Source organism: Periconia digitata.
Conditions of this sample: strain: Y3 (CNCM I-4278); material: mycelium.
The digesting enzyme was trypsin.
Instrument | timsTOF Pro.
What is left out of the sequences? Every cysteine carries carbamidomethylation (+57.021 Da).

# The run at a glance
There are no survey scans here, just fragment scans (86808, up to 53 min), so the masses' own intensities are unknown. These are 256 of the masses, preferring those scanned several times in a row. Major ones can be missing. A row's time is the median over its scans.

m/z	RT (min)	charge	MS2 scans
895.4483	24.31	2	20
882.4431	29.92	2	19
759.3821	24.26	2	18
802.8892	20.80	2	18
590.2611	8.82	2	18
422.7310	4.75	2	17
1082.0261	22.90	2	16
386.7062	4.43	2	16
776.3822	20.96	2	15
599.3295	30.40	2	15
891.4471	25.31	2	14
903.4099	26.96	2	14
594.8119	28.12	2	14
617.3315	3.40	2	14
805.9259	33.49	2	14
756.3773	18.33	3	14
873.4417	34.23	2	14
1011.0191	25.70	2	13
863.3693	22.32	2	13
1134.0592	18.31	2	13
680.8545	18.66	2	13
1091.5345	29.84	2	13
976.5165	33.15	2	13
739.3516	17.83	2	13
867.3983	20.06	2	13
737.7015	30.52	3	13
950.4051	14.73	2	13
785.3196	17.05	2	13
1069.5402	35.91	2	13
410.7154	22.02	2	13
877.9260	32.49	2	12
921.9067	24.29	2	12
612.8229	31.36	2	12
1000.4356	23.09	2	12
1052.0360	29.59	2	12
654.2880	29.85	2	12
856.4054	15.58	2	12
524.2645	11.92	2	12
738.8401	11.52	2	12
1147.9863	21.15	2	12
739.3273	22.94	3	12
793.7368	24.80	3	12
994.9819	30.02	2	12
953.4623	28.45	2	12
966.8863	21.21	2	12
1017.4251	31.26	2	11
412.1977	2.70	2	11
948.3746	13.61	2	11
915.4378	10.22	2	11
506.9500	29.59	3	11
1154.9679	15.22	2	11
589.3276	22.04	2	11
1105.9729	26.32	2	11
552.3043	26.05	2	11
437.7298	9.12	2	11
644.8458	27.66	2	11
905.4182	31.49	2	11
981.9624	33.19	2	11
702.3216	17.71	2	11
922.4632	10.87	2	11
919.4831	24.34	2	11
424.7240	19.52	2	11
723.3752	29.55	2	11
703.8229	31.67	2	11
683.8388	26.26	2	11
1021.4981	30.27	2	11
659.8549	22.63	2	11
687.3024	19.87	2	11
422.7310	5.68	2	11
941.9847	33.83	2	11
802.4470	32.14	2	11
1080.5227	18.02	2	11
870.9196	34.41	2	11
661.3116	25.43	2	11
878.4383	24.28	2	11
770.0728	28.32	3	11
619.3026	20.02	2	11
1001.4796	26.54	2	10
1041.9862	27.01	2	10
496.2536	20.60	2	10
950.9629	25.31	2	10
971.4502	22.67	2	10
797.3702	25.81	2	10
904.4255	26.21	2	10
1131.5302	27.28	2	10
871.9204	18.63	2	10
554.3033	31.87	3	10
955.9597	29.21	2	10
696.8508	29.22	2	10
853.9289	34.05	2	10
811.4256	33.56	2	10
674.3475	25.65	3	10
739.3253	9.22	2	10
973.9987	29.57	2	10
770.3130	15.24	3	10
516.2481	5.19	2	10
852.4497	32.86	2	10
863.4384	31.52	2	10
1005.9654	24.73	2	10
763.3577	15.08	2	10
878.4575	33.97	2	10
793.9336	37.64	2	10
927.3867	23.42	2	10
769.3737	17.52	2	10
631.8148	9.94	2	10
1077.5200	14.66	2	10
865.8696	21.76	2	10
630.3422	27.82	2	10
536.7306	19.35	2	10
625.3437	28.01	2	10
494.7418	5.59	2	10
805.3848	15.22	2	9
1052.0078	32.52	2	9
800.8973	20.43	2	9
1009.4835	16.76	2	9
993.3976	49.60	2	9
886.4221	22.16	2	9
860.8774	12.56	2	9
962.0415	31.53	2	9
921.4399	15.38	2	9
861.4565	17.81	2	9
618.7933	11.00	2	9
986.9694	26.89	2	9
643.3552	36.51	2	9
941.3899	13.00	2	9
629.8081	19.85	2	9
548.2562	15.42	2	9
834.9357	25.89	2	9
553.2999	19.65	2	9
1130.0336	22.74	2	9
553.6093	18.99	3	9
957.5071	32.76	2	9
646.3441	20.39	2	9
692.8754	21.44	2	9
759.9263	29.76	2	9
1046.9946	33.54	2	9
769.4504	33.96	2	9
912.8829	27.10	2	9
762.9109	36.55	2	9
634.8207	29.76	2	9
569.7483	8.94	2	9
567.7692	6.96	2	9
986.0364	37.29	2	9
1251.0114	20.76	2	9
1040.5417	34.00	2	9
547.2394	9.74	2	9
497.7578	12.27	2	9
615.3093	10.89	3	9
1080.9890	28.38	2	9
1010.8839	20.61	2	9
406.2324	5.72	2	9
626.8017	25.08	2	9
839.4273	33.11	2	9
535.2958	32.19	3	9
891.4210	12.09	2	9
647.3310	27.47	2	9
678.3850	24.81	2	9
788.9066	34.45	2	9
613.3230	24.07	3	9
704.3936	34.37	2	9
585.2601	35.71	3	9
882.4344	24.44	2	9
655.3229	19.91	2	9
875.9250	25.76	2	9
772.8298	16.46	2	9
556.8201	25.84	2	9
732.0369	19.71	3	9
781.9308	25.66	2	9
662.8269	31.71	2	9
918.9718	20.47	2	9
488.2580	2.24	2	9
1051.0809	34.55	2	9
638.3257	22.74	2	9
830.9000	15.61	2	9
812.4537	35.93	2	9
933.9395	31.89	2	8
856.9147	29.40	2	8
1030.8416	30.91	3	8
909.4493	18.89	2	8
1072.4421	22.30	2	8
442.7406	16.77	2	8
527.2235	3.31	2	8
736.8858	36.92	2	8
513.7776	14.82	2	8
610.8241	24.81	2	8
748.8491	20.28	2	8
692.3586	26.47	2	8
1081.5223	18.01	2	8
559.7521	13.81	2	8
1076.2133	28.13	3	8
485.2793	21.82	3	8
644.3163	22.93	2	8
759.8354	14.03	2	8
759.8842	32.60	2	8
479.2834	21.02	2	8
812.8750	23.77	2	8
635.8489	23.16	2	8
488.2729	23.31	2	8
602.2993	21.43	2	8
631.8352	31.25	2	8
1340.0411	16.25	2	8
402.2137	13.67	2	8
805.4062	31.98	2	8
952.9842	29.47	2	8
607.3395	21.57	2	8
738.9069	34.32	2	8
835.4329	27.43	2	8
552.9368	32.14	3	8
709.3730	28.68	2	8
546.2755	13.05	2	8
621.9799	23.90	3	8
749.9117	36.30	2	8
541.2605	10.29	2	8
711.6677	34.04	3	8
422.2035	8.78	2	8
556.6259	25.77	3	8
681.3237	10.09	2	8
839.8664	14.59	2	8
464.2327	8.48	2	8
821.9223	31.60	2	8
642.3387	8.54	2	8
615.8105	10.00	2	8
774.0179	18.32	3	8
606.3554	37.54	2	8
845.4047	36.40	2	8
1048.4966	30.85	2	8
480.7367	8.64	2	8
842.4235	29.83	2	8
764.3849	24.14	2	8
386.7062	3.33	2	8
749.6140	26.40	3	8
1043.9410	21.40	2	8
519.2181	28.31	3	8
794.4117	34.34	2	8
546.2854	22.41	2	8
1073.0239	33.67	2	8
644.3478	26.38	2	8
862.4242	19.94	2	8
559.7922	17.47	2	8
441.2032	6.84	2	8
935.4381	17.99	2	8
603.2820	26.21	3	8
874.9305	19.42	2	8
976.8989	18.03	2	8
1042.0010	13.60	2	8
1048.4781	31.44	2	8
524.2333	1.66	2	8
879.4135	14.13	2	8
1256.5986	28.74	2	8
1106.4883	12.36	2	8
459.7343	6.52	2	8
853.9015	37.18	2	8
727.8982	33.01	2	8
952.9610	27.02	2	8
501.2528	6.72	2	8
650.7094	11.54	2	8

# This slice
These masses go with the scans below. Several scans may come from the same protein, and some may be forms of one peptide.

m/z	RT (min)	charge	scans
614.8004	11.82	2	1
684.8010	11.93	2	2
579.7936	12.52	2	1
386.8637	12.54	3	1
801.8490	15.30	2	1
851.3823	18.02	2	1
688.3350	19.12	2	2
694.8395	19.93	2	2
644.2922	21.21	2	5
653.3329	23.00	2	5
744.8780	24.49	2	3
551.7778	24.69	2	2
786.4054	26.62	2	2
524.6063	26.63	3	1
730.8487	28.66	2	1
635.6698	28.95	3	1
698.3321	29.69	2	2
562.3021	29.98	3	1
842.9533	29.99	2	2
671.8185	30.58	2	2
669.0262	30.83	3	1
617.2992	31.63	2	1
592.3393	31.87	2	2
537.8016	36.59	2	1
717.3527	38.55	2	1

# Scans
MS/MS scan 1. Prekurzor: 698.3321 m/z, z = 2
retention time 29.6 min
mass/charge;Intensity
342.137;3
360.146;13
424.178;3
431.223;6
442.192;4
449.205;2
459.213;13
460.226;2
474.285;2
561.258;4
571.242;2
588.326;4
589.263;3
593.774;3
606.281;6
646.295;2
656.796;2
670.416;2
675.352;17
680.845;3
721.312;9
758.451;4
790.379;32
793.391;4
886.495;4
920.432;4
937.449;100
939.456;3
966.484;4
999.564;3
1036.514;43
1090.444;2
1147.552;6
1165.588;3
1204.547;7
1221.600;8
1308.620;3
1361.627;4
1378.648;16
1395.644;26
Assigned peaks: 342.137 b4-18, 360.146 b4, 431.223 a5, 442.192 b5-17, 459.213 b5, 460.226 y7-18^2+, 474.285 y3, 588.326 y4, 589.263 b6-17, 606.281 b6, 646.295 y11-17^2+, 675.352 y5, 721.312 b7, 790.379 y6, 920.432 y7-17, 937.449 y7, 1036.514 y8, 1090.444 b10-18, 1147.552 y9-17, 1204.547 b11-17, 1221.600 y10, 1308.620 y11
Match: SSGQVFDSNWIR
P(correct): 99%
Source protein: Dipeptidyl-peptidase V (PDIGIT_LOCUS10922, A0A9W4XXH6)

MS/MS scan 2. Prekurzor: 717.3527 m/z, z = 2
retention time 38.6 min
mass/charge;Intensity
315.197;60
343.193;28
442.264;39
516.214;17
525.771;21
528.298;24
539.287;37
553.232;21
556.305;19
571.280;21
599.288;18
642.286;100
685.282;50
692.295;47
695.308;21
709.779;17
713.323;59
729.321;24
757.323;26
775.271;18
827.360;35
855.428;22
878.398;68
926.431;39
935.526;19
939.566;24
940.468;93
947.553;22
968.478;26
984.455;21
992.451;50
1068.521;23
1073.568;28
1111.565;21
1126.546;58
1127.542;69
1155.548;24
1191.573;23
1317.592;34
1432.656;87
Assigned peaks: 343.193 b4, 442.264 b5, 556.305 b6, 642.286 internal-PTGEWA, 878.398 y8, 940.468 b10, 1126.546 b11, 1127.542 b11 13C
Match: SAAIVNPTGEWAAF
P(correct): 90%
Source protein: Dipeptidyl-peptidase V (PDIGIT_LOCUS10922, A0A9W4XXH6)

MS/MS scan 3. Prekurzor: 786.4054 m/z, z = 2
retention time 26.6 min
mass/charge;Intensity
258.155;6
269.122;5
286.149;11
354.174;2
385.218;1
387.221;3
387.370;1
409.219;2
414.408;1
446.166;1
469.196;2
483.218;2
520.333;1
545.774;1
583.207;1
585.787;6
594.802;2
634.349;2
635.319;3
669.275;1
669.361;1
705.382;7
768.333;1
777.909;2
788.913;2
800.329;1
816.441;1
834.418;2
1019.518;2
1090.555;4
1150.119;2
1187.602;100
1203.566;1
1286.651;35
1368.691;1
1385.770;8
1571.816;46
Assigned peaks: 258.155 a2, 286.149 b2, 354.174 internal-PANA, 385.218 b3, 483.218 internal-PANAE, 545.774 y10^2+, 585.787 y11-17^2+, 634.349 y5, 635.319 y12-17^2+, 705.382 y6, 777.909 precursor-17^2+, 816.441 y7-18, 834.418 y7, 1019.518 y9, 1090.555 y10, 1187.602 y11, 1286.651 y12, 1368.691 y13-17, 1385.770 y13
Match: WVVPANAEADFKPK
P(correct): 99%
Source protein: Dipeptidyl-peptidase V (PDIGIT_LOCUS10922, A0A9W4XXH6)

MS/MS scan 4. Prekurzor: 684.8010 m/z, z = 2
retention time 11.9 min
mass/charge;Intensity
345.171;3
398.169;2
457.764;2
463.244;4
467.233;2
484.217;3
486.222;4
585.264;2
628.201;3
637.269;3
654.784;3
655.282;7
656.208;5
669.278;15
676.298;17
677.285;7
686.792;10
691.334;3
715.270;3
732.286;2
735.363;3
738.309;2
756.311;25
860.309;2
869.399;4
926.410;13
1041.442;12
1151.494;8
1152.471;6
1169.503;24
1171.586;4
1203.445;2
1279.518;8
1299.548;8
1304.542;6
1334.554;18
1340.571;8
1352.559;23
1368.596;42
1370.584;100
Assigned peaks: 585.264 y10^2+, 669.278 y5, 676.298 precursor-17^2+, 738.309 y6-18, 756.311 y6, 869.399 y7, 926.410 y8, 1041.442 y9, 1151.494 y10-18, 1152.471 y10-17, 1169.503 y10, 1368.596 precursor
Match: AQQDGISYESDR
P(correct): 99%
Source protein: Dipeptidyl-peptidase V (PDIGIT_LOCUS10922, A0A9W4XXH6)

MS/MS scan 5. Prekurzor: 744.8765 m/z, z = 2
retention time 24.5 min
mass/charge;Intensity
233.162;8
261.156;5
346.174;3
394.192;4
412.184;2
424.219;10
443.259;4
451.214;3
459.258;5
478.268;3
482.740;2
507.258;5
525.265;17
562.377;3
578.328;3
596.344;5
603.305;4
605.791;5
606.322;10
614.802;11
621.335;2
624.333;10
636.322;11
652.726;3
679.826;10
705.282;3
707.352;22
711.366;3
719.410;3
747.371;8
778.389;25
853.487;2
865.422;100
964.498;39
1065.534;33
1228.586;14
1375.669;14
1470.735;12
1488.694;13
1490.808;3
Assigned peaks: 233.162 a2, 261.156 b2, 412.184 internal-FYT, 424.219 b3, 451.214 internal-YTVS, 482.740 y10^2+, 507.258 b4-18, 525.265 b4, 596.344 a5, 605.791 y12-18^2+, 606.322 b5-18, 614.802 y12^2+, 624.333 b5, 636.322 y6, 679.826 y13-17^2+, 707.352 y7, 711.366 b6, 778.389 y8, 865.422 y9, 964.498 y10, 1065.534 y11, 1228.586 y12, 1375.669 y13
Match: IFYTVSAATTADTK
P(correct): 99%
Source protein: Dipeptidyl-peptidase V (PDIGIT_LOCUS10922, A0A9W4XXH6)

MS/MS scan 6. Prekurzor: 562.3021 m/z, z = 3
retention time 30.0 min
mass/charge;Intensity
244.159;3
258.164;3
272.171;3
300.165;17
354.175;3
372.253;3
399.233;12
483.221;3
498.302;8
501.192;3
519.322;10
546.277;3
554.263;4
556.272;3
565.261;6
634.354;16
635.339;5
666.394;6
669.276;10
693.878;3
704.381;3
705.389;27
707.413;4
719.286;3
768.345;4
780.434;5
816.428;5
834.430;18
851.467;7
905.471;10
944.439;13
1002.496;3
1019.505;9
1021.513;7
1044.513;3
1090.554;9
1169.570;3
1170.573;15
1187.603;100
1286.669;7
Compared with scan 3, this peptide measures about 113.09 Da heavier. The peaks in common include scan 3's y5, y6, y7, y9, y10, y11 and y12. Shifted by that mass: scan 3's b2 to 399.233 (b3 here), b3 to 498.302 (b4 here).
Assigned peaks: 272.171 a2, 300.165 b2, 354.175 internal-PANA, 372.253 y3, 399.233 b3, 498.302 b4, 519.322 y4, 634.354 y5, 635.339 y12-17^2+, 666.394 b6, 705.389 y6, 780.434 b7, 816.428 y7-18, 834.430 y7, 851.467 b8, 905.471 y8, 1002.496 y9-17, 1019.505 y9, 1090.554 y10, 1169.570 y11-18, 1170.573 y11-17, 1187.603 y11, 1286.669 y12
Match: LWVVPANAEADFKPK
P(correct): 99%
Source protein: Dipeptidyl-peptidase V (PDIGIT_LOCUS10922, A0A9W4XXH6)

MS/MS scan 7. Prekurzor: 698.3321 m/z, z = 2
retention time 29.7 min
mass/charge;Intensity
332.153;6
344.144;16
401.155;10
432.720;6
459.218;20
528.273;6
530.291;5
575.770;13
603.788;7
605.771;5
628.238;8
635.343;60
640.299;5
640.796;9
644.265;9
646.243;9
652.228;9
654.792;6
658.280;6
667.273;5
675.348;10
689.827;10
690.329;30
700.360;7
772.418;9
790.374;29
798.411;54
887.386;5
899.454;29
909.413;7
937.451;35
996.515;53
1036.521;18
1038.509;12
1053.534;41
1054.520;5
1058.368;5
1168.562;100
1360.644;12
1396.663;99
Same precursor as scan 1 and at about the same time. The peaks in common include that scan's b5, y5, y6, y7 and y8.
Assigned peaks: 459.218 b5, 675.348 y5, 689.827 precursor-17^2+, 790.374 y6, 937.451 y7, 1036.521 y8
Match: SSGQVFDSNWIR
P(correct): 90%
Source protein: Dipeptidyl-peptidase V (PDIGIT_LOCUS10922, A0A9W4XXH6)
Probable co-eluting peptide: VEDGPTYFDVVR [z=2] - 344.144 b3, 798.411 y6, 899.454 y7, 996.515 y8, 1053.534 y9, 1168.562 y10

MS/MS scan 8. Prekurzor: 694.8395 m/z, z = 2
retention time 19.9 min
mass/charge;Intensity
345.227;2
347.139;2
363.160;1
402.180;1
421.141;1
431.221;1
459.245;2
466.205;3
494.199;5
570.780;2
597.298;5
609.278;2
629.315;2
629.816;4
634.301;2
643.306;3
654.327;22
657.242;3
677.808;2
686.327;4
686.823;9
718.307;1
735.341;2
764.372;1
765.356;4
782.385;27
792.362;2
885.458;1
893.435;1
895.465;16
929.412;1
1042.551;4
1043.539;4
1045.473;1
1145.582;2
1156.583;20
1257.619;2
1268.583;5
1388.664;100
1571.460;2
Assigned peaks: 345.227 y3, 347.139 b3, 466.205 a4, 494.199 b4, 597.298 y5, 629.315 y11^2+, 654.327 y6, 686.327 precursor-17^2+, 718.307 b6-17, 735.341 b6, 764.372 y7-18, 765.356 y7-17, 782.385 y7, 792.362 b7, 895.465 y8, 929.412 b8, 1042.551 y9, 1156.583 y10, 1257.619 y11, 1388.664 precursor
Match: MTNFIQGHDLGR
P(correct): 99%
Source protein: Dipeptidyl-peptidase V (PDIGIT_LOCUS10922, A0A9W4XXH6)

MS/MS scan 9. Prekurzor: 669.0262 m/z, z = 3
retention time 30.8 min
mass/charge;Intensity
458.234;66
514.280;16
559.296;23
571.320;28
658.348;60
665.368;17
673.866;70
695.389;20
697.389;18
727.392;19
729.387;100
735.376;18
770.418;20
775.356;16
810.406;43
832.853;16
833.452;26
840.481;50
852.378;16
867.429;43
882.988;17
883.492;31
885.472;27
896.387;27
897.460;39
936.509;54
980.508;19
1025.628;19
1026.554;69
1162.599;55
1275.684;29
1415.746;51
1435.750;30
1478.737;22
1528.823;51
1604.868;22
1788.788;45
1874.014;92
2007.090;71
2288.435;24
Assigned peaks: 458.234 y4, 571.320 y5, 658.348 y6, 673.866 b13^2+, 729.387 y7, 936.509 b9, 1162.599 b11, 1275.684 b12, 1415.746 b14-18, 1528.823 b15-18
Match: VLLSAHTVDPELASLGPER as its M+1 isotope
P(correct): 90%
Source protein: Dipeptidyl-peptidase V (PDIGIT_LOCUS10922, A0A9W4XXH6)

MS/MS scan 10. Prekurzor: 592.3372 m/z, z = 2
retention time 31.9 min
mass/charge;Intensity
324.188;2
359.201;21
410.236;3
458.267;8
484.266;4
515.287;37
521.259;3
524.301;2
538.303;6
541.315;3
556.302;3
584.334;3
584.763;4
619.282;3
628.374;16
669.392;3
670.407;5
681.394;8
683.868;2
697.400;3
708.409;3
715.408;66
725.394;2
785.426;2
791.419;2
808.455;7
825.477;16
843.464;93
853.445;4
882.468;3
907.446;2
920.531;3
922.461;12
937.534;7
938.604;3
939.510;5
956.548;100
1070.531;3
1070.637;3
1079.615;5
Assigned peaks: 324.188 b3-17, 359.201 y3, 458.267 y4, 515.287 y5, 538.303 b5-18, 556.302 b5, 628.374 y6, 669.392 b6, 697.400 y7-18, 708.409 b7-18, 715.408 y7, 808.455 b8-17, 825.477 b8, 843.464 y8, 939.510 y9-17, 956.548 y9
Match: NILQSLGVPSR
P(correct): 99%
Source protein: Dipeptidyl-peptidase V (PDIGIT_LOCUS10922, A0A9W4XXH6)

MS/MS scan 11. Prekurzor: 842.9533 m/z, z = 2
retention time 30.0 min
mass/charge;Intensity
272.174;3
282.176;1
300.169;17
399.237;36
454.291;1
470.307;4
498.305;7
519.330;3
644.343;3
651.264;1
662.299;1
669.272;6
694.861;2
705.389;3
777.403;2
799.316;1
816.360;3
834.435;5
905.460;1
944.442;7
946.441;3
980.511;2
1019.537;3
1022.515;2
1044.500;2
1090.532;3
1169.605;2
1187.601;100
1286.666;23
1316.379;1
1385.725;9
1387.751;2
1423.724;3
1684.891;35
The same neutral mass as scan 6, at another charge and at about the same time. Shared peaks include that scan's b4, y4, y6, y7, y8, y10, y11 and y12.
Assigned peaks: 272.174 a2, 300.169 b2, 399.237 b3, 470.307 a4, 498.305 b4, 519.330 y4, 705.389 y6, 777.403 y14-18^2+, 834.435 y7, 905.460 y8, 980.511 b9, 1090.532 y10, 1169.605 y11-18, 1187.601 y11, 1286.666 y12, 1385.725 y13, 1423.724 b13-18, 1684.891 precursor
Match: LWVVPANAEADFKPK
P(correct): 99%
Source protein: Dipeptidyl-peptidase V (PDIGIT_LOCUS10922, A0A9W4XXH6)

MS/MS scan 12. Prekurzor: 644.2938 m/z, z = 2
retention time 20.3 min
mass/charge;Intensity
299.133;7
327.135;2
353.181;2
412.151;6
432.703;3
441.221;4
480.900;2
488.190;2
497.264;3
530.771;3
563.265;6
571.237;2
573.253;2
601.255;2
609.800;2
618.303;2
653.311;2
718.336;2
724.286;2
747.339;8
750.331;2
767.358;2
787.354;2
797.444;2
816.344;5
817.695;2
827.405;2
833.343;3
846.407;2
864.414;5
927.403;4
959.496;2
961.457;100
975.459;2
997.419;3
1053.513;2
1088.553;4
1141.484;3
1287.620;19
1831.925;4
Assigned peaks: 327.135 b2, 432.703 y7^2+, 653.311 y5, 750.331 y6-17, 767.358 y6, 846.407 y7-18, 864.414 y7, 961.457 y8, 1141.484 b9
Match: YYPPNFTEEK
P(correct): 99%
Source protein: Dipeptidyl-peptidase V (PDIGIT_LOCUS10922, A0A9W4XXH6)

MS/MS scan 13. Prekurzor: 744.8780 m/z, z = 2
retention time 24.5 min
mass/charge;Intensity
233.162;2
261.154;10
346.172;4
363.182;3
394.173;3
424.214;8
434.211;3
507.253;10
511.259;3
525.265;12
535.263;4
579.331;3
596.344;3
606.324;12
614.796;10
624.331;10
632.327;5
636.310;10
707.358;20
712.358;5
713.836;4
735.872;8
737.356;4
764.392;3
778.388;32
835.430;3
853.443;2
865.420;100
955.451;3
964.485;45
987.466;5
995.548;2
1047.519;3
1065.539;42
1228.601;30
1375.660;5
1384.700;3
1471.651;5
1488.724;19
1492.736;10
Same precursor as scan 5 and at about the same time. Shared peaks include scan 5's y7, y8, y9, y10, y11, y12, y12^2+ and y13.
Assigned peaks: 233.162 a2, 261.154 b2, 363.182 y3, 424.214 y9-18^2+, 507.253 b4-18, 525.265 b4, 535.263 y5, 606.324 b5-18, 614.796 y12^2+, 624.331 b5, 636.310 y6, 707.358 y7, 735.872 precursor-18^2+, 764.392 b7-18, 778.388 y8, 835.430 b8-18, 853.443 b8, 865.420 y9, 964.485 y10, 1047.519 y11-18, 1065.539 y11, 1228.601 y12, 1375.660 y13
Match: IFYTVSAATTADTK
P(correct): 99%
Source protein: Dipeptidyl-peptidase V (PDIGIT_LOCUS10922, A0A9W4XXH6)

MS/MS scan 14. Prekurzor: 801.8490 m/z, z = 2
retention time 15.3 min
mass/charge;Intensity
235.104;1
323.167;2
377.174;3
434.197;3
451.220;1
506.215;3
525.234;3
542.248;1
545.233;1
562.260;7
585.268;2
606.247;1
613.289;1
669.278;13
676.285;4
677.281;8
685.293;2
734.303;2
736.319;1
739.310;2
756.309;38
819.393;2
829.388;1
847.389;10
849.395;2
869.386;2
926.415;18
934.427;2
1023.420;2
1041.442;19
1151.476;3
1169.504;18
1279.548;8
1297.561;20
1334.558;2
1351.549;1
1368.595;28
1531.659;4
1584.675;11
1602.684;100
Against scan 4, the neutral mass is about 234.10 Da heavier. Shared peaks include that scan's y5, y6, y7, y8, y9 and y10.
Assigned peaks: 235.104 b2, 377.174 y3, 434.197 b4, 506.215 y4, 545.233 b5-17, 562.260 b5, 669.278 y5, 676.285 y12-17^2+, 677.281 b6, 734.303 b7, 756.309 y6, 819.393 a8, 829.388 b8-18, 847.389 b8, 869.386 y7, 926.415 y8, 934.427 b9, 1023.420 y9-18, 1041.442 y9, 1151.476 y10-18, 1169.504 y10, 1279.548 y11-18, 1297.561 y11, 1351.549 y12-17, 1368.595 y12, 1531.659 y13, 1602.684 precursor
Match: AYAQQDGISYESDR
P(correct): 99%
Source protein: Dipeptidyl-peptidase V (PDIGIT_LOCUS10922, A0A9W4XXH6)

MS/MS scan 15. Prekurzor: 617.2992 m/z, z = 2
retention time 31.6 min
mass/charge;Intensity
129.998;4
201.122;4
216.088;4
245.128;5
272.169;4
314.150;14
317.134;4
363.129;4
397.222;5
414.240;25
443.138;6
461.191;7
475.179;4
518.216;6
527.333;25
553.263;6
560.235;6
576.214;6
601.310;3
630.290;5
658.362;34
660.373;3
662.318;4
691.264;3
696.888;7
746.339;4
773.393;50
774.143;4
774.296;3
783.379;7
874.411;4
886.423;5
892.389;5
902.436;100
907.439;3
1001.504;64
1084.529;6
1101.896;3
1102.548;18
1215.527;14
Assigned peaks: 201.122 internal-TV, 245.128 internal-ML, 272.169 y2, 314.150 b3-18, 397.222 y4-17, 414.240 y4, 475.179 internal-VEDM, 527.333 y5, 658.362 y6, 773.393 y7, 902.436 y8, 1001.504 y9, 1084.529 y10-18, 1102.548 y10
Match: MTVEDMLAAPR
P(correct): 99%
Source protein: Dipeptidyl-peptidase V (PDIGIT_LOCUS10922, A0A9W4XXH6)

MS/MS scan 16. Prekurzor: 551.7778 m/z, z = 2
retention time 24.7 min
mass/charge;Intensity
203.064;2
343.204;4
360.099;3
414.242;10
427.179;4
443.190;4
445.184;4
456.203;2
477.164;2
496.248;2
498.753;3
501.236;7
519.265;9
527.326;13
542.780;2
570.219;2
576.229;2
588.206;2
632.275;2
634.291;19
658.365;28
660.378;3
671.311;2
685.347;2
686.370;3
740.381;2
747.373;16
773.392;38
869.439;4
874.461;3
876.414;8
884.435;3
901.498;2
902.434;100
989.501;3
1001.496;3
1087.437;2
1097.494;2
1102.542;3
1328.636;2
Against scan 15, this peptide measures about 131.04 Da lighter. Recurring here: scan 15's y4, y5, y6, y7, y8 and y9.
Assigned peaks: 343.204 y3, 414.242 y4, 427.179 b4-18, 527.326 y5, 576.229 b5, 658.365 y6, 773.392 y7, 902.434 y8, 1001.496 y9, 1102.542 precursor
Match: TVEDMLAAPR
P(correct): 99%
Source protein: Dipeptidyl-peptidase V (PDIGIT_LOCUS10922, A0A9W4XXH6)

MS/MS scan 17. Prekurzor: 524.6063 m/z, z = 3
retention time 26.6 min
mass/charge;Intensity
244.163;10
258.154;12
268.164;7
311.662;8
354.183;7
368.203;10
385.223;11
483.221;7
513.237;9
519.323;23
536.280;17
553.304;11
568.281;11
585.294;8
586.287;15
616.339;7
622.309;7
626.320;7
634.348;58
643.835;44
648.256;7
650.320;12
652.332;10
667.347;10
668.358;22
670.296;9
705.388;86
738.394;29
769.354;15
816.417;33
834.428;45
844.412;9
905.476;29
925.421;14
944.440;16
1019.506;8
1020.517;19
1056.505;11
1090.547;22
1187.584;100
Same neutral mass as scan 3, at another charge and at about the same time. Shared peaks include scan 3's b3, y5, y6, y7, y9, y10 and y11.
Assigned peaks: 244.163 y2, 258.154 a2, 268.164 internal-VPA, 385.223 b3, 519.323 y4, 553.304 b5, 585.294 y11-18^2+, 616.339 y5-18, 634.348 y5, 643.835 y12^2+, 650.320 b6-17, 667.347 b6, 705.388 y6, 738.394 b7, 816.417 y7-18, 834.428 y7, 905.476 y8, 1019.506 y9, 1090.547 y10, 1187.584 y11
Match: WVVPANAEADFKPK
P(correct): 99%
Source protein: Dipeptidyl-peptidase V (PDIGIT_LOCUS10922, A0A9W4XXH6)

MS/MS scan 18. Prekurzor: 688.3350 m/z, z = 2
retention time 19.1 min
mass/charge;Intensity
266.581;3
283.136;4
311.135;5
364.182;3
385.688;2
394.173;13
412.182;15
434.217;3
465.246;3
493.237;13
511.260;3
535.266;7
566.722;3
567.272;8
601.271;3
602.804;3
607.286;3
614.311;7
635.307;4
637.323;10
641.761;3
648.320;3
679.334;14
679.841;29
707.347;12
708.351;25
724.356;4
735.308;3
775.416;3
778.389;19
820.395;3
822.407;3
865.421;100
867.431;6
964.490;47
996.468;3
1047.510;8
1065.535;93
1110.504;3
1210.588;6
Compared with scan 5, this peptide measures about 113.08 Da lighter. Recurring here: scan 5's y7, y8, y9, y10 and y11. Shifted by that mass: that scan's b3 to 311.135 (b2 here), b4 to 412.182 (b3 here), b5 to 511.260 (b4 here).
Assigned peaks: 283.136 a2, 311.135 b2, 364.182 internal-YTV, 394.173 b3-18, 412.182 b3, 434.217 y4, 493.237 b4-18, 511.260 b4, 535.266 y5, 679.334 precursor-18^2+, 707.347 y7, 778.389 y8, 865.421 y9, 964.490 y10, 1047.510 y11-18, 1065.535 y11, 1110.504 b11-18, 1210.588 y12-18
Match: FYTVSAATTADTK
P(correct): 99%
Source protein: Dipeptidyl-peptidase V (PDIGIT_LOCUS10922, A0A9W4XXH6)

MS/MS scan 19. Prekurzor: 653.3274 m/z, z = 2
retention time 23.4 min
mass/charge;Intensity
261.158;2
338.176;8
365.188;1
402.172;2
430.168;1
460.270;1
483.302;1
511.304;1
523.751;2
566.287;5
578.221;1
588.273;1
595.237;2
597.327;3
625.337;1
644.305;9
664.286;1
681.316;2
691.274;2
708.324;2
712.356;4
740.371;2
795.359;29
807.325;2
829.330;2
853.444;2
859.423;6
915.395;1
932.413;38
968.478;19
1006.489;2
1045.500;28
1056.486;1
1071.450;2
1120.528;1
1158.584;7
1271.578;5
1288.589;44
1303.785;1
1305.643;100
Assigned peaks: 261.158 b2, 338.176 y2, 365.188 internal-IHN, 483.302 a4, 511.304 b4, 566.287 y4, 625.337 b5, 664.286 y5-17, 681.316 y5, 740.371 b6, 795.359 y6, 853.444 b7, 915.395 y7-17, 932.413 y7, 968.478 b8, 1045.500 y8, 1158.584 y9, 1305.643 precursor
Match: FIIHNDLDYR
P(correct): 99%
Source protein: Dipeptidyl-peptidase V (PDIGIT_LOCUS10922, A0A9W4XXH6)

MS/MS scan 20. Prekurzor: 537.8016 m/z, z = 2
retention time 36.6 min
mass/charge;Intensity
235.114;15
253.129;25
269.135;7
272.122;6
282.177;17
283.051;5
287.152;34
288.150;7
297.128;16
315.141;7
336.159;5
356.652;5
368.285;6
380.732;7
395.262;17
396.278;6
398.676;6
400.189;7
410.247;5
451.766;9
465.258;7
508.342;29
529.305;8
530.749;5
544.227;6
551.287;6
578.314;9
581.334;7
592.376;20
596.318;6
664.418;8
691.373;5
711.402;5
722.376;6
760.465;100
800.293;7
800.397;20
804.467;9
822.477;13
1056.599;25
Assigned peaks: 253.129 y2, 282.177 internal-PAI, 287.152 a2, 297.128 b2-18, 315.141 b2, 380.732 y7^2+, 395.262 internal-PAIL, 508.342 internal-PAILI, 578.314 b5-18, 592.376 y5, 596.318 b5, 691.373 b6-18, 760.465 y7, 804.467 b7-18, 822.477 b7
Match: QWPAILIPH
P(correct): 90%
Source protein: Dipeptidyl-peptidase V (PDIGIT_LOCUS10922, A0A9W4XXH6)

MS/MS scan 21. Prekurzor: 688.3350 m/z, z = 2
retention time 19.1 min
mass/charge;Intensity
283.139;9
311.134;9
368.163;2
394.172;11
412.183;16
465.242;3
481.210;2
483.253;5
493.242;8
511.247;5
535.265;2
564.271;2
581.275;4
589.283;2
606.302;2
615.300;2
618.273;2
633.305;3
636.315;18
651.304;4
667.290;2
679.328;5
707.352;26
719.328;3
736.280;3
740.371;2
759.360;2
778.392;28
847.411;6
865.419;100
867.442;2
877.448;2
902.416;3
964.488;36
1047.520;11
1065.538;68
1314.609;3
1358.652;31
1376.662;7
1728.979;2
The same precursor as scan 18 and at about the same time. Recurring here: that scan's b3, b4, y5, y7, y8, y9, y10 and y11.
Assigned peaks: 283.139 a2, 311.134 b2, 394.172 b3-18, 412.183 b3, 483.253 a4, 493.242 b4-18, 511.247 b4, 535.265 y5, 606.302 y12-17^2+, 636.315 y6, 651.304 b6-18, 679.328 precursor-18^2+, 707.352 y7, 740.371 b7, 778.392 y8, 847.411 y9-18, 865.419 y9, 964.488 y10, 1047.520 y11-18, 1065.538 y11
Match: FYTVSAATTADTK
P(correct): 99%
Source protein: Dipeptidyl-peptidase V (PDIGIT_LOCUS10922, A0A9W4XXH6)

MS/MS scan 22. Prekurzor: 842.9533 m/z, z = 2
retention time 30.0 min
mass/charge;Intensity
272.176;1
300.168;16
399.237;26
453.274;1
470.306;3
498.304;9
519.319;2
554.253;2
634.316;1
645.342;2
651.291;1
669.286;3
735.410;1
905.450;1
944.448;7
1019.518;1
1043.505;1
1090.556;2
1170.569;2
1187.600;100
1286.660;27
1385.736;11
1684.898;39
The same precursor as scan 11 and at about the same time. Recurring here: scan 11's b3, b4, y4, y8, y10, y11, y12 and y13.
Assigned peaks: 272.176 a2, 300.168 b2, 399.237 b3, 498.304 b4, 519.319 y4, 554.253 internal-PANAEA, 905.450 y8, 1019.518 y9, 1090.556 y10, 1170.569 y11-17, 1187.600 y11, 1286.660 y12, 1385.736 y13, 1684.898 precursor
Match: LWVVPANAEADFKPK
P(correct): 90%
Source protein: Dipeptidyl-peptidase V (PDIGIT_LOCUS10922, A0A9W4XXH6)

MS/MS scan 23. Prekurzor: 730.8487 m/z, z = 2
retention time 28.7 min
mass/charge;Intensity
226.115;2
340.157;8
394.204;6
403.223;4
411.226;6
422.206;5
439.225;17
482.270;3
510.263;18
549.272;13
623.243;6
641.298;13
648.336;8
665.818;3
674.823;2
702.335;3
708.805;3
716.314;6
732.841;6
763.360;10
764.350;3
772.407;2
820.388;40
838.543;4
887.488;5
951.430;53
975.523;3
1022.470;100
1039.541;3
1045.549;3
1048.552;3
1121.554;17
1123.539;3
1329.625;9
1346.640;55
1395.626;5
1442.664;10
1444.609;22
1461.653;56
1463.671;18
Assigned peaks: 226.115 internal-PQ, 340.157 b4, 422.206 b5-17, 439.225 b5, 482.270 a6, 510.263 b6, 549.272 y4, 641.298 b7, 648.336 y5, 702.335 y13^2+, 763.360 y6, 820.388 y7, 951.430 y8, 1022.470 y9, 1121.554 y10, 1329.625 y12-17, 1346.640 y12
Match: GGPQVAMGDVWSTR
P(correct): 99%
Source protein: Dipeptidyl-peptidase V (PDIGIT_LOCUS10922, A0A9W4XXH6)

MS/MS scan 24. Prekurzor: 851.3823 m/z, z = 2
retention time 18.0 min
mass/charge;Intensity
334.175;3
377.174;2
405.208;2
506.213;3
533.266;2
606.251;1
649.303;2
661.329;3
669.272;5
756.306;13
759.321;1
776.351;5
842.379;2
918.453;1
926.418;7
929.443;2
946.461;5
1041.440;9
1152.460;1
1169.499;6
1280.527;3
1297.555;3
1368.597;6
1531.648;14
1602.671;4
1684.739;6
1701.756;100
Relative to scan 14, the neutral mass is about 99.07 Da heavier. Shared peaks include that scan's y5, y6, y8, y9, y10, y11, y12 and y13. Moved by the same mass: that scan's b2 to 334.175 (b3 here), b4 to 533.266 (b5 here), b5 to 661.329 (b6 here), b6 to 776.351 (b7 here), b8 to 946.461 (b9 here).
Assigned peaks: 334.175 b3, 377.174 y3, 405.208 b4, 506.213 y4, 533.266 b5, 661.329 b6, 669.272 y5, 756.306 y6, 759.321 b7-17, 776.351 b7, 842.379 precursor-18^2+, 926.418 y8, 929.443 b9-17, 946.461 b9, 1041.440 y9, 1152.460 y10-17, 1169.499 y10, 1280.527 y11-17, 1297.555 y11, 1368.597 y12, 1531.648 y13, 1602.671 y14, 1701.756 precursor
Match: VAYAQQDGISYESDR
P(correct): 99%
Source protein: Dipeptidyl-peptidase V (PDIGIT_LOCUS10922, A0A9W4XXH6)

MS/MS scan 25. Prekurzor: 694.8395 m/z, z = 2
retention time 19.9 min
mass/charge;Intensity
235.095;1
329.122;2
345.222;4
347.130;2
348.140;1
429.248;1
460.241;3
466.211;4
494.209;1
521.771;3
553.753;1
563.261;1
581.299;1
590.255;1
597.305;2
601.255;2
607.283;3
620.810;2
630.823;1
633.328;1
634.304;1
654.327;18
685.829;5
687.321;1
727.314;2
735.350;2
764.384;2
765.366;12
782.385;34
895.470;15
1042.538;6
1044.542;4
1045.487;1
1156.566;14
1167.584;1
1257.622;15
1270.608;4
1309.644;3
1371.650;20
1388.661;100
The same precursor as scan 8 and at about the same time. The peaks in common include that scan's y3, y5, y6, y7, y8, y9, y10 and y11.
Assigned peaks: 329.122 b3-18, 345.222 y3, 460.241 y4, 466.211 a4, 494.209 b4, 521.771 y9^2+, 590.255 b5-17, 597.305 y5, 607.283 b5, 620.810 y11-17^2+, 654.327 y6, 685.829 precursor-18^2+, 735.350 b6, 764.384 y7-18, 765.366 y7-17, 782.385 y7, 895.470 y8, 1042.538 y9, 1156.566 y10, 1257.622 y11, 1388.661 precursor
Match: MTNFIQGHDLGR
P(correct): 99%
Source protein: Dipeptidyl-peptidase V (PDIGIT_LOCUS10922, A0A9W4XXH6)

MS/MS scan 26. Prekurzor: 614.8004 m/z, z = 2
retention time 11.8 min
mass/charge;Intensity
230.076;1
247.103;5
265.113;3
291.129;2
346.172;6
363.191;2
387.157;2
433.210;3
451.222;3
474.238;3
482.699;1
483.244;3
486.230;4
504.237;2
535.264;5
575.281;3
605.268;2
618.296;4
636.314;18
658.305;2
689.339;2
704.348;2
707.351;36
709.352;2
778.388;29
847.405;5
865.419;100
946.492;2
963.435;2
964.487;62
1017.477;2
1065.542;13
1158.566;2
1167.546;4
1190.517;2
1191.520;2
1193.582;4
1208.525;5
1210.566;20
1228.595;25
Relative to scan 18, this peptide measures about 147.07 Da lighter. Recurring here: scan 18's y5, y7, y8, y9, y10 and y11. Shifted by that mass: that scan's b3 to 265.113 (b2 here).
Assigned peaks: 247.103 b2-18, 265.113 b2, 346.172 b3-18, 363.191 y3, 433.210 y9^2+, 451.222 b4, 474.238 y10-17^2+, 504.237 b5-18, 535.264 y5, 575.281 b6-18, 618.296 y6-18, 636.314 y6, 689.339 y7-18, 707.351 y7, 778.388 y8, 847.405 y9-18, 865.419 y9, 946.492 y10-18, 963.435 b10-18, 964.487 y10, 1065.542 y11, 1228.595 precursor
Match: YTVSAATTADTK
P(correct): 99%
Source protein: Dipeptidyl-peptidase V (PDIGIT_LOCUS10922, A0A9W4XXH6)

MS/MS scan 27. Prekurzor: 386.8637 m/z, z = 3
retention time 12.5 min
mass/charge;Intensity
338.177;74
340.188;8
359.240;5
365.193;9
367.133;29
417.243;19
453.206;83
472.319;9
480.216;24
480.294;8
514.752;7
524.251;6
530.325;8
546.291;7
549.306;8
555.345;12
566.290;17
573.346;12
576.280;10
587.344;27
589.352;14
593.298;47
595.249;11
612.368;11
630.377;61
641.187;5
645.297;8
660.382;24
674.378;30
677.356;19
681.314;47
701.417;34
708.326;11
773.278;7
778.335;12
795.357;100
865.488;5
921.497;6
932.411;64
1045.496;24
Against scan 19, the neutral mass is about 147.07 Da lighter. Recurring here: scan 19's y2, y4, y5, y6, y7 and y8. Moved by the same mass: scan 19's b6 to 593.298 (b5 here).
Assigned peaks: 338.177 y2, 367.133 internal-HND, 453.206 y3, 480.216 internal-IHND, 566.290 y4, 576.280 b5-17, 593.298 b5, 681.314 y5, 778.335 y6-17, 795.357 y6, 932.411 y7, 1045.496 y8
Match: IIHNDLDYR
P(correct): 99%
Source protein: Dipeptidyl-peptidase V (PDIGIT_LOCUS10922, A0A9W4XXH6)

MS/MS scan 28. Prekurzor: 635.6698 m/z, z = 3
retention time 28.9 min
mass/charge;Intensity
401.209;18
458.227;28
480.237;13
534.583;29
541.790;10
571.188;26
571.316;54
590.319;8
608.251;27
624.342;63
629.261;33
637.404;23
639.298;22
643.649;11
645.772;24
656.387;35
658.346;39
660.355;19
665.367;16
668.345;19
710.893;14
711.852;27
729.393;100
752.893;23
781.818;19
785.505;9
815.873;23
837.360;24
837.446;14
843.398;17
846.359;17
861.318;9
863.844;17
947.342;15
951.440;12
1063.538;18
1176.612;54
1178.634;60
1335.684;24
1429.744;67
Assigned peaks: 401.209 y3, 458.227 y4, 571.316 y5, 624.342 b12^2+, 658.346 y6, 729.393 y7, 752.893 b15^2+, 837.446 b8, 1063.538 b10, 1176.612 b11, 1429.744 b14-18
Match: LLSAHTVDPELASLGPER
P(correct): 90%
Source protein: Dipeptidyl-peptidase V (PDIGIT_LOCUS10922, A0A9W4XXH6)

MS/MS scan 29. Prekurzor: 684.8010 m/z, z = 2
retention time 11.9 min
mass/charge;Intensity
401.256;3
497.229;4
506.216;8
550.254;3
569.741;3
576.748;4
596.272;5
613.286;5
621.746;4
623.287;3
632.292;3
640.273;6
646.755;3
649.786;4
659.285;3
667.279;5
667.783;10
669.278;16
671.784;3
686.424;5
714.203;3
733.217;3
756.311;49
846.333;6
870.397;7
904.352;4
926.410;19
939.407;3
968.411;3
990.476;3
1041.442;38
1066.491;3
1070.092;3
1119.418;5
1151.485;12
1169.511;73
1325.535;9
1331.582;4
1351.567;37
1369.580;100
The same precursor as scan 4 and at about the same time. The peaks in common include scan 4's y5, y6, y8, y9 and y10.
Assigned peaks: 506.216 y4, 576.748 y10-17^2+, 596.272 b6-17, 613.286 b6, 640.273 y11-18^2+, 669.278 y5, 756.311 y6, 926.410 y8, 1041.442 y9, 1151.485 y10-18, 1169.511 y10
Match: AQQDGISYESDR
P(correct): 99%
Source protein: Dipeptidyl-peptidase V (PDIGIT_LOCUS10922, A0A9W4XXH6)

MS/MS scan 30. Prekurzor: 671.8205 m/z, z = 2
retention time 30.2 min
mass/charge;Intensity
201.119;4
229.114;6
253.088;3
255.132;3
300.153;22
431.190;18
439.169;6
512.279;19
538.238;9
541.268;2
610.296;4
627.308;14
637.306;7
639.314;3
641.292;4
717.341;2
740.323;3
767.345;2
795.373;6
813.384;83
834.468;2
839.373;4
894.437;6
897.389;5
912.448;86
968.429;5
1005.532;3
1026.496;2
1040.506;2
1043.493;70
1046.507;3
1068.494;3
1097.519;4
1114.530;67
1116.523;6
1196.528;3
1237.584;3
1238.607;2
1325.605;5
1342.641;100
Assigned peaks: 201.119 a2, 229.114 b2, 300.153 b3, 431.190 b4, 439.169 internal-WDH, 512.279 y4, 538.238 internal-VWDH, 627.308 y5, 795.373 y6-18, 813.384 y6, 894.437 y7-18, 912.448 y7, 968.429 b8, 1043.493 y8, 1097.519 y9-17, 1114.530 y9, 1196.528 b10, 1342.641 precursor
Match: DLAMVWDHVEK
P(correct): 99%
Source protein: Dipeptidyl-peptidase V (PDIGIT_LOCUS10922, A0A9W4XXH6)

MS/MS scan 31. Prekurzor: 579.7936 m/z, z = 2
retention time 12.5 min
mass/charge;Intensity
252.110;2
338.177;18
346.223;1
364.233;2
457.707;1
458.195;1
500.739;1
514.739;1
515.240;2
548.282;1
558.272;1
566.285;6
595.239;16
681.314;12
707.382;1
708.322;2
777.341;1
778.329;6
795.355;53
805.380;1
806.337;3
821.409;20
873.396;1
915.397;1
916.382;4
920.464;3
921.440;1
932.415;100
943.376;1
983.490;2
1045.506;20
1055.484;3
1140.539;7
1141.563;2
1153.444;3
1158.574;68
Same neutral mass as scan 27, in a different charge state and at about the same time. The peaks in common include scan 27's y2, y4, y5, y6, y7 and y8.
Assigned peaks: 338.177 y2, 346.223 b3-18, 364.233 b3, 457.707 y7-18^2+, 458.195 y7-17^2+, 514.739 y8-17^2+, 548.282 y4-18, 566.285 y4, 681.314 y5, 777.341 y6-18, 778.329 y6-17, 795.355 y6, 821.409 b7, 915.397 y7-17, 932.415 y7, 1045.506 y8, 1158.574 precursor
Match: IIHNDLDYR
P(correct): 99%
Source protein: Dipeptidyl-peptidase V (PDIGIT_LOCUS10922, A0A9W4XXH6)

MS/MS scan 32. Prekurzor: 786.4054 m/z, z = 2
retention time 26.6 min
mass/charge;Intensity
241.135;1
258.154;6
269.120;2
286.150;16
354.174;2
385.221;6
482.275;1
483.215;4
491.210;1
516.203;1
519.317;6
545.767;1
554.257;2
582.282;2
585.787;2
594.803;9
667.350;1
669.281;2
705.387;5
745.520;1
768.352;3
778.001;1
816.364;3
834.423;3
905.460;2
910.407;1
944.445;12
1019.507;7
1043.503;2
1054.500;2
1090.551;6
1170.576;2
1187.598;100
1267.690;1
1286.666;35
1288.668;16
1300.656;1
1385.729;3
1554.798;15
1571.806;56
Same precursor as scan 3 and at about the same time. Shared peaks include scan 3's b3, y6, y7, y9, y10, y10^2+, y11 and y12.
Assigned peaks: 258.154 a2, 286.150 b2, 354.174 internal-PANA, 385.221 b3, 482.275 b4, 483.215 internal-PANAE, 519.317 y4, 545.767 y10^2+, 585.787 y11-17^2+, 667.350 b6, 705.387 y6, 834.423 y7, 905.460 y8, 1019.507 y9, 1090.551 y10, 1170.576 y11-17, 1187.598 y11, 1286.666 y12, 1385.729 y13, 1571.806 precursor
Match: WVVPANAEADFKPK
P(correct): 99%
Source protein: Dipeptidyl-peptidase V (PDIGIT_LOCUS10922, A0A9W4XXH6)

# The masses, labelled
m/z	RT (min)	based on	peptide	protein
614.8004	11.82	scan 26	YTVSAATTADTK	Dipeptidyl-peptidase V (A0A9W4XXH6)
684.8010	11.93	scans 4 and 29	AQQDGISYESDR	Dipeptidyl-peptidase V (A0A9W4XXH6)
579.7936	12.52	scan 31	IIHNDLDYR	Dipeptidyl-peptidase V (A0A9W4XXH6)
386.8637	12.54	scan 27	IIHNDLDYR	Dipeptidyl-peptidase V (A0A9W4XXH6)
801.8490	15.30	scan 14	AYAQQDGISYESDR	Dipeptidyl-peptidase V (A0A9W4XXH6)
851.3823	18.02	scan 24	VAYAQQDGISYESDR	Dipeptidyl-peptidase V (A0A9W4XXH6)
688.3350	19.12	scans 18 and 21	FYTVSAATTADTK	Dipeptidyl-peptidase V (A0A9W4XXH6)
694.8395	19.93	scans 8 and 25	MTNFIQGHDLGR	Dipeptidyl-peptidase V (A0A9W4XXH6)
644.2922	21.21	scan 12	YYPPNFTEEK	Dipeptidyl-peptidase V (A0A9W4XXH6)
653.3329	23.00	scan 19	FIIHNDLDYR	Dipeptidyl-peptidase V (A0A9W4XXH6)
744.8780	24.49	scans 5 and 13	IFYTVSAATTADTK	Dipeptidyl-peptidase V (A0A9W4XXH6)
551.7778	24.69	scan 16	TVEDMLAAPR	Dipeptidyl-peptidase V (A0A9W4XXH6)
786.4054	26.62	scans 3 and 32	WVVPANAEADFKPK	Dipeptidyl-peptidase V (A0A9W4XXH6)
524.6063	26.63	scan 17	WVVPANAEADFKPK	Dipeptidyl-peptidase V (A0A9W4XXH6)
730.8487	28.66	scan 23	GGPQVAMGDVWSTR	Dipeptidyl-peptidase V (A0A9W4XXH6)
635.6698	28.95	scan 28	LLSAHTVDPELASLGPER	Dipeptidyl-peptidase V (A0A9W4XXH6)
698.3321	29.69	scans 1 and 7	SSGQVFDSNWIR	Dipeptidyl-peptidase V (A0A9W4XXH6)
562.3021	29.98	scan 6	LWVVPANAEADFKPK	Dipeptidyl-peptidase V (A0A9W4XXH6)
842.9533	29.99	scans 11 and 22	LWVVPANAEADFKPK	Dipeptidyl-peptidase V (A0A9W4XXH6)
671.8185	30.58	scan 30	DLAMVWDHVEK	Dipeptidyl-peptidase V (A0A9W4XXH6)
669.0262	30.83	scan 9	VLLSAHTVDPELASLGPER as its M+1 isotope	Dipeptidyl-peptidase V (A0A9W4XXH6)
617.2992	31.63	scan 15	MTVEDMLAAPR	Dipeptidyl-peptidase V (A0A9W4XXH6)
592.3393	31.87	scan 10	NILQSLGVPSR	Dipeptidyl-peptidase V (A0A9W4XXH6)
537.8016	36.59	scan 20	QWPAILIPH	Dipeptidyl-peptidase V (A0A9W4XXH6)
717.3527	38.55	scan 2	SAAIVNPTGEWAAF	Dipeptidyl-peptidase V (A0A9W4XXH6)

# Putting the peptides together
- Scans 1, 2, 3, 4, 5, 6, 7, 8, 9, 10, 11, 12, 13, 14, 15, 16, 17, 18, 19, 20, 21, 22, 23, 24, 25, 26, 27, 28, 29, 30, 31 and 32: 22 peptides of Dipeptidyl-peptidase V (PDIGIT_LOCUS10922, A0A9W4XXH6). These scans cover residues 20-30, 32-45, 169-180, 307-321, 371-385, 417-449, 468-500, 543-553, 574-585, 643-652 and 663-673 of its 719 residues.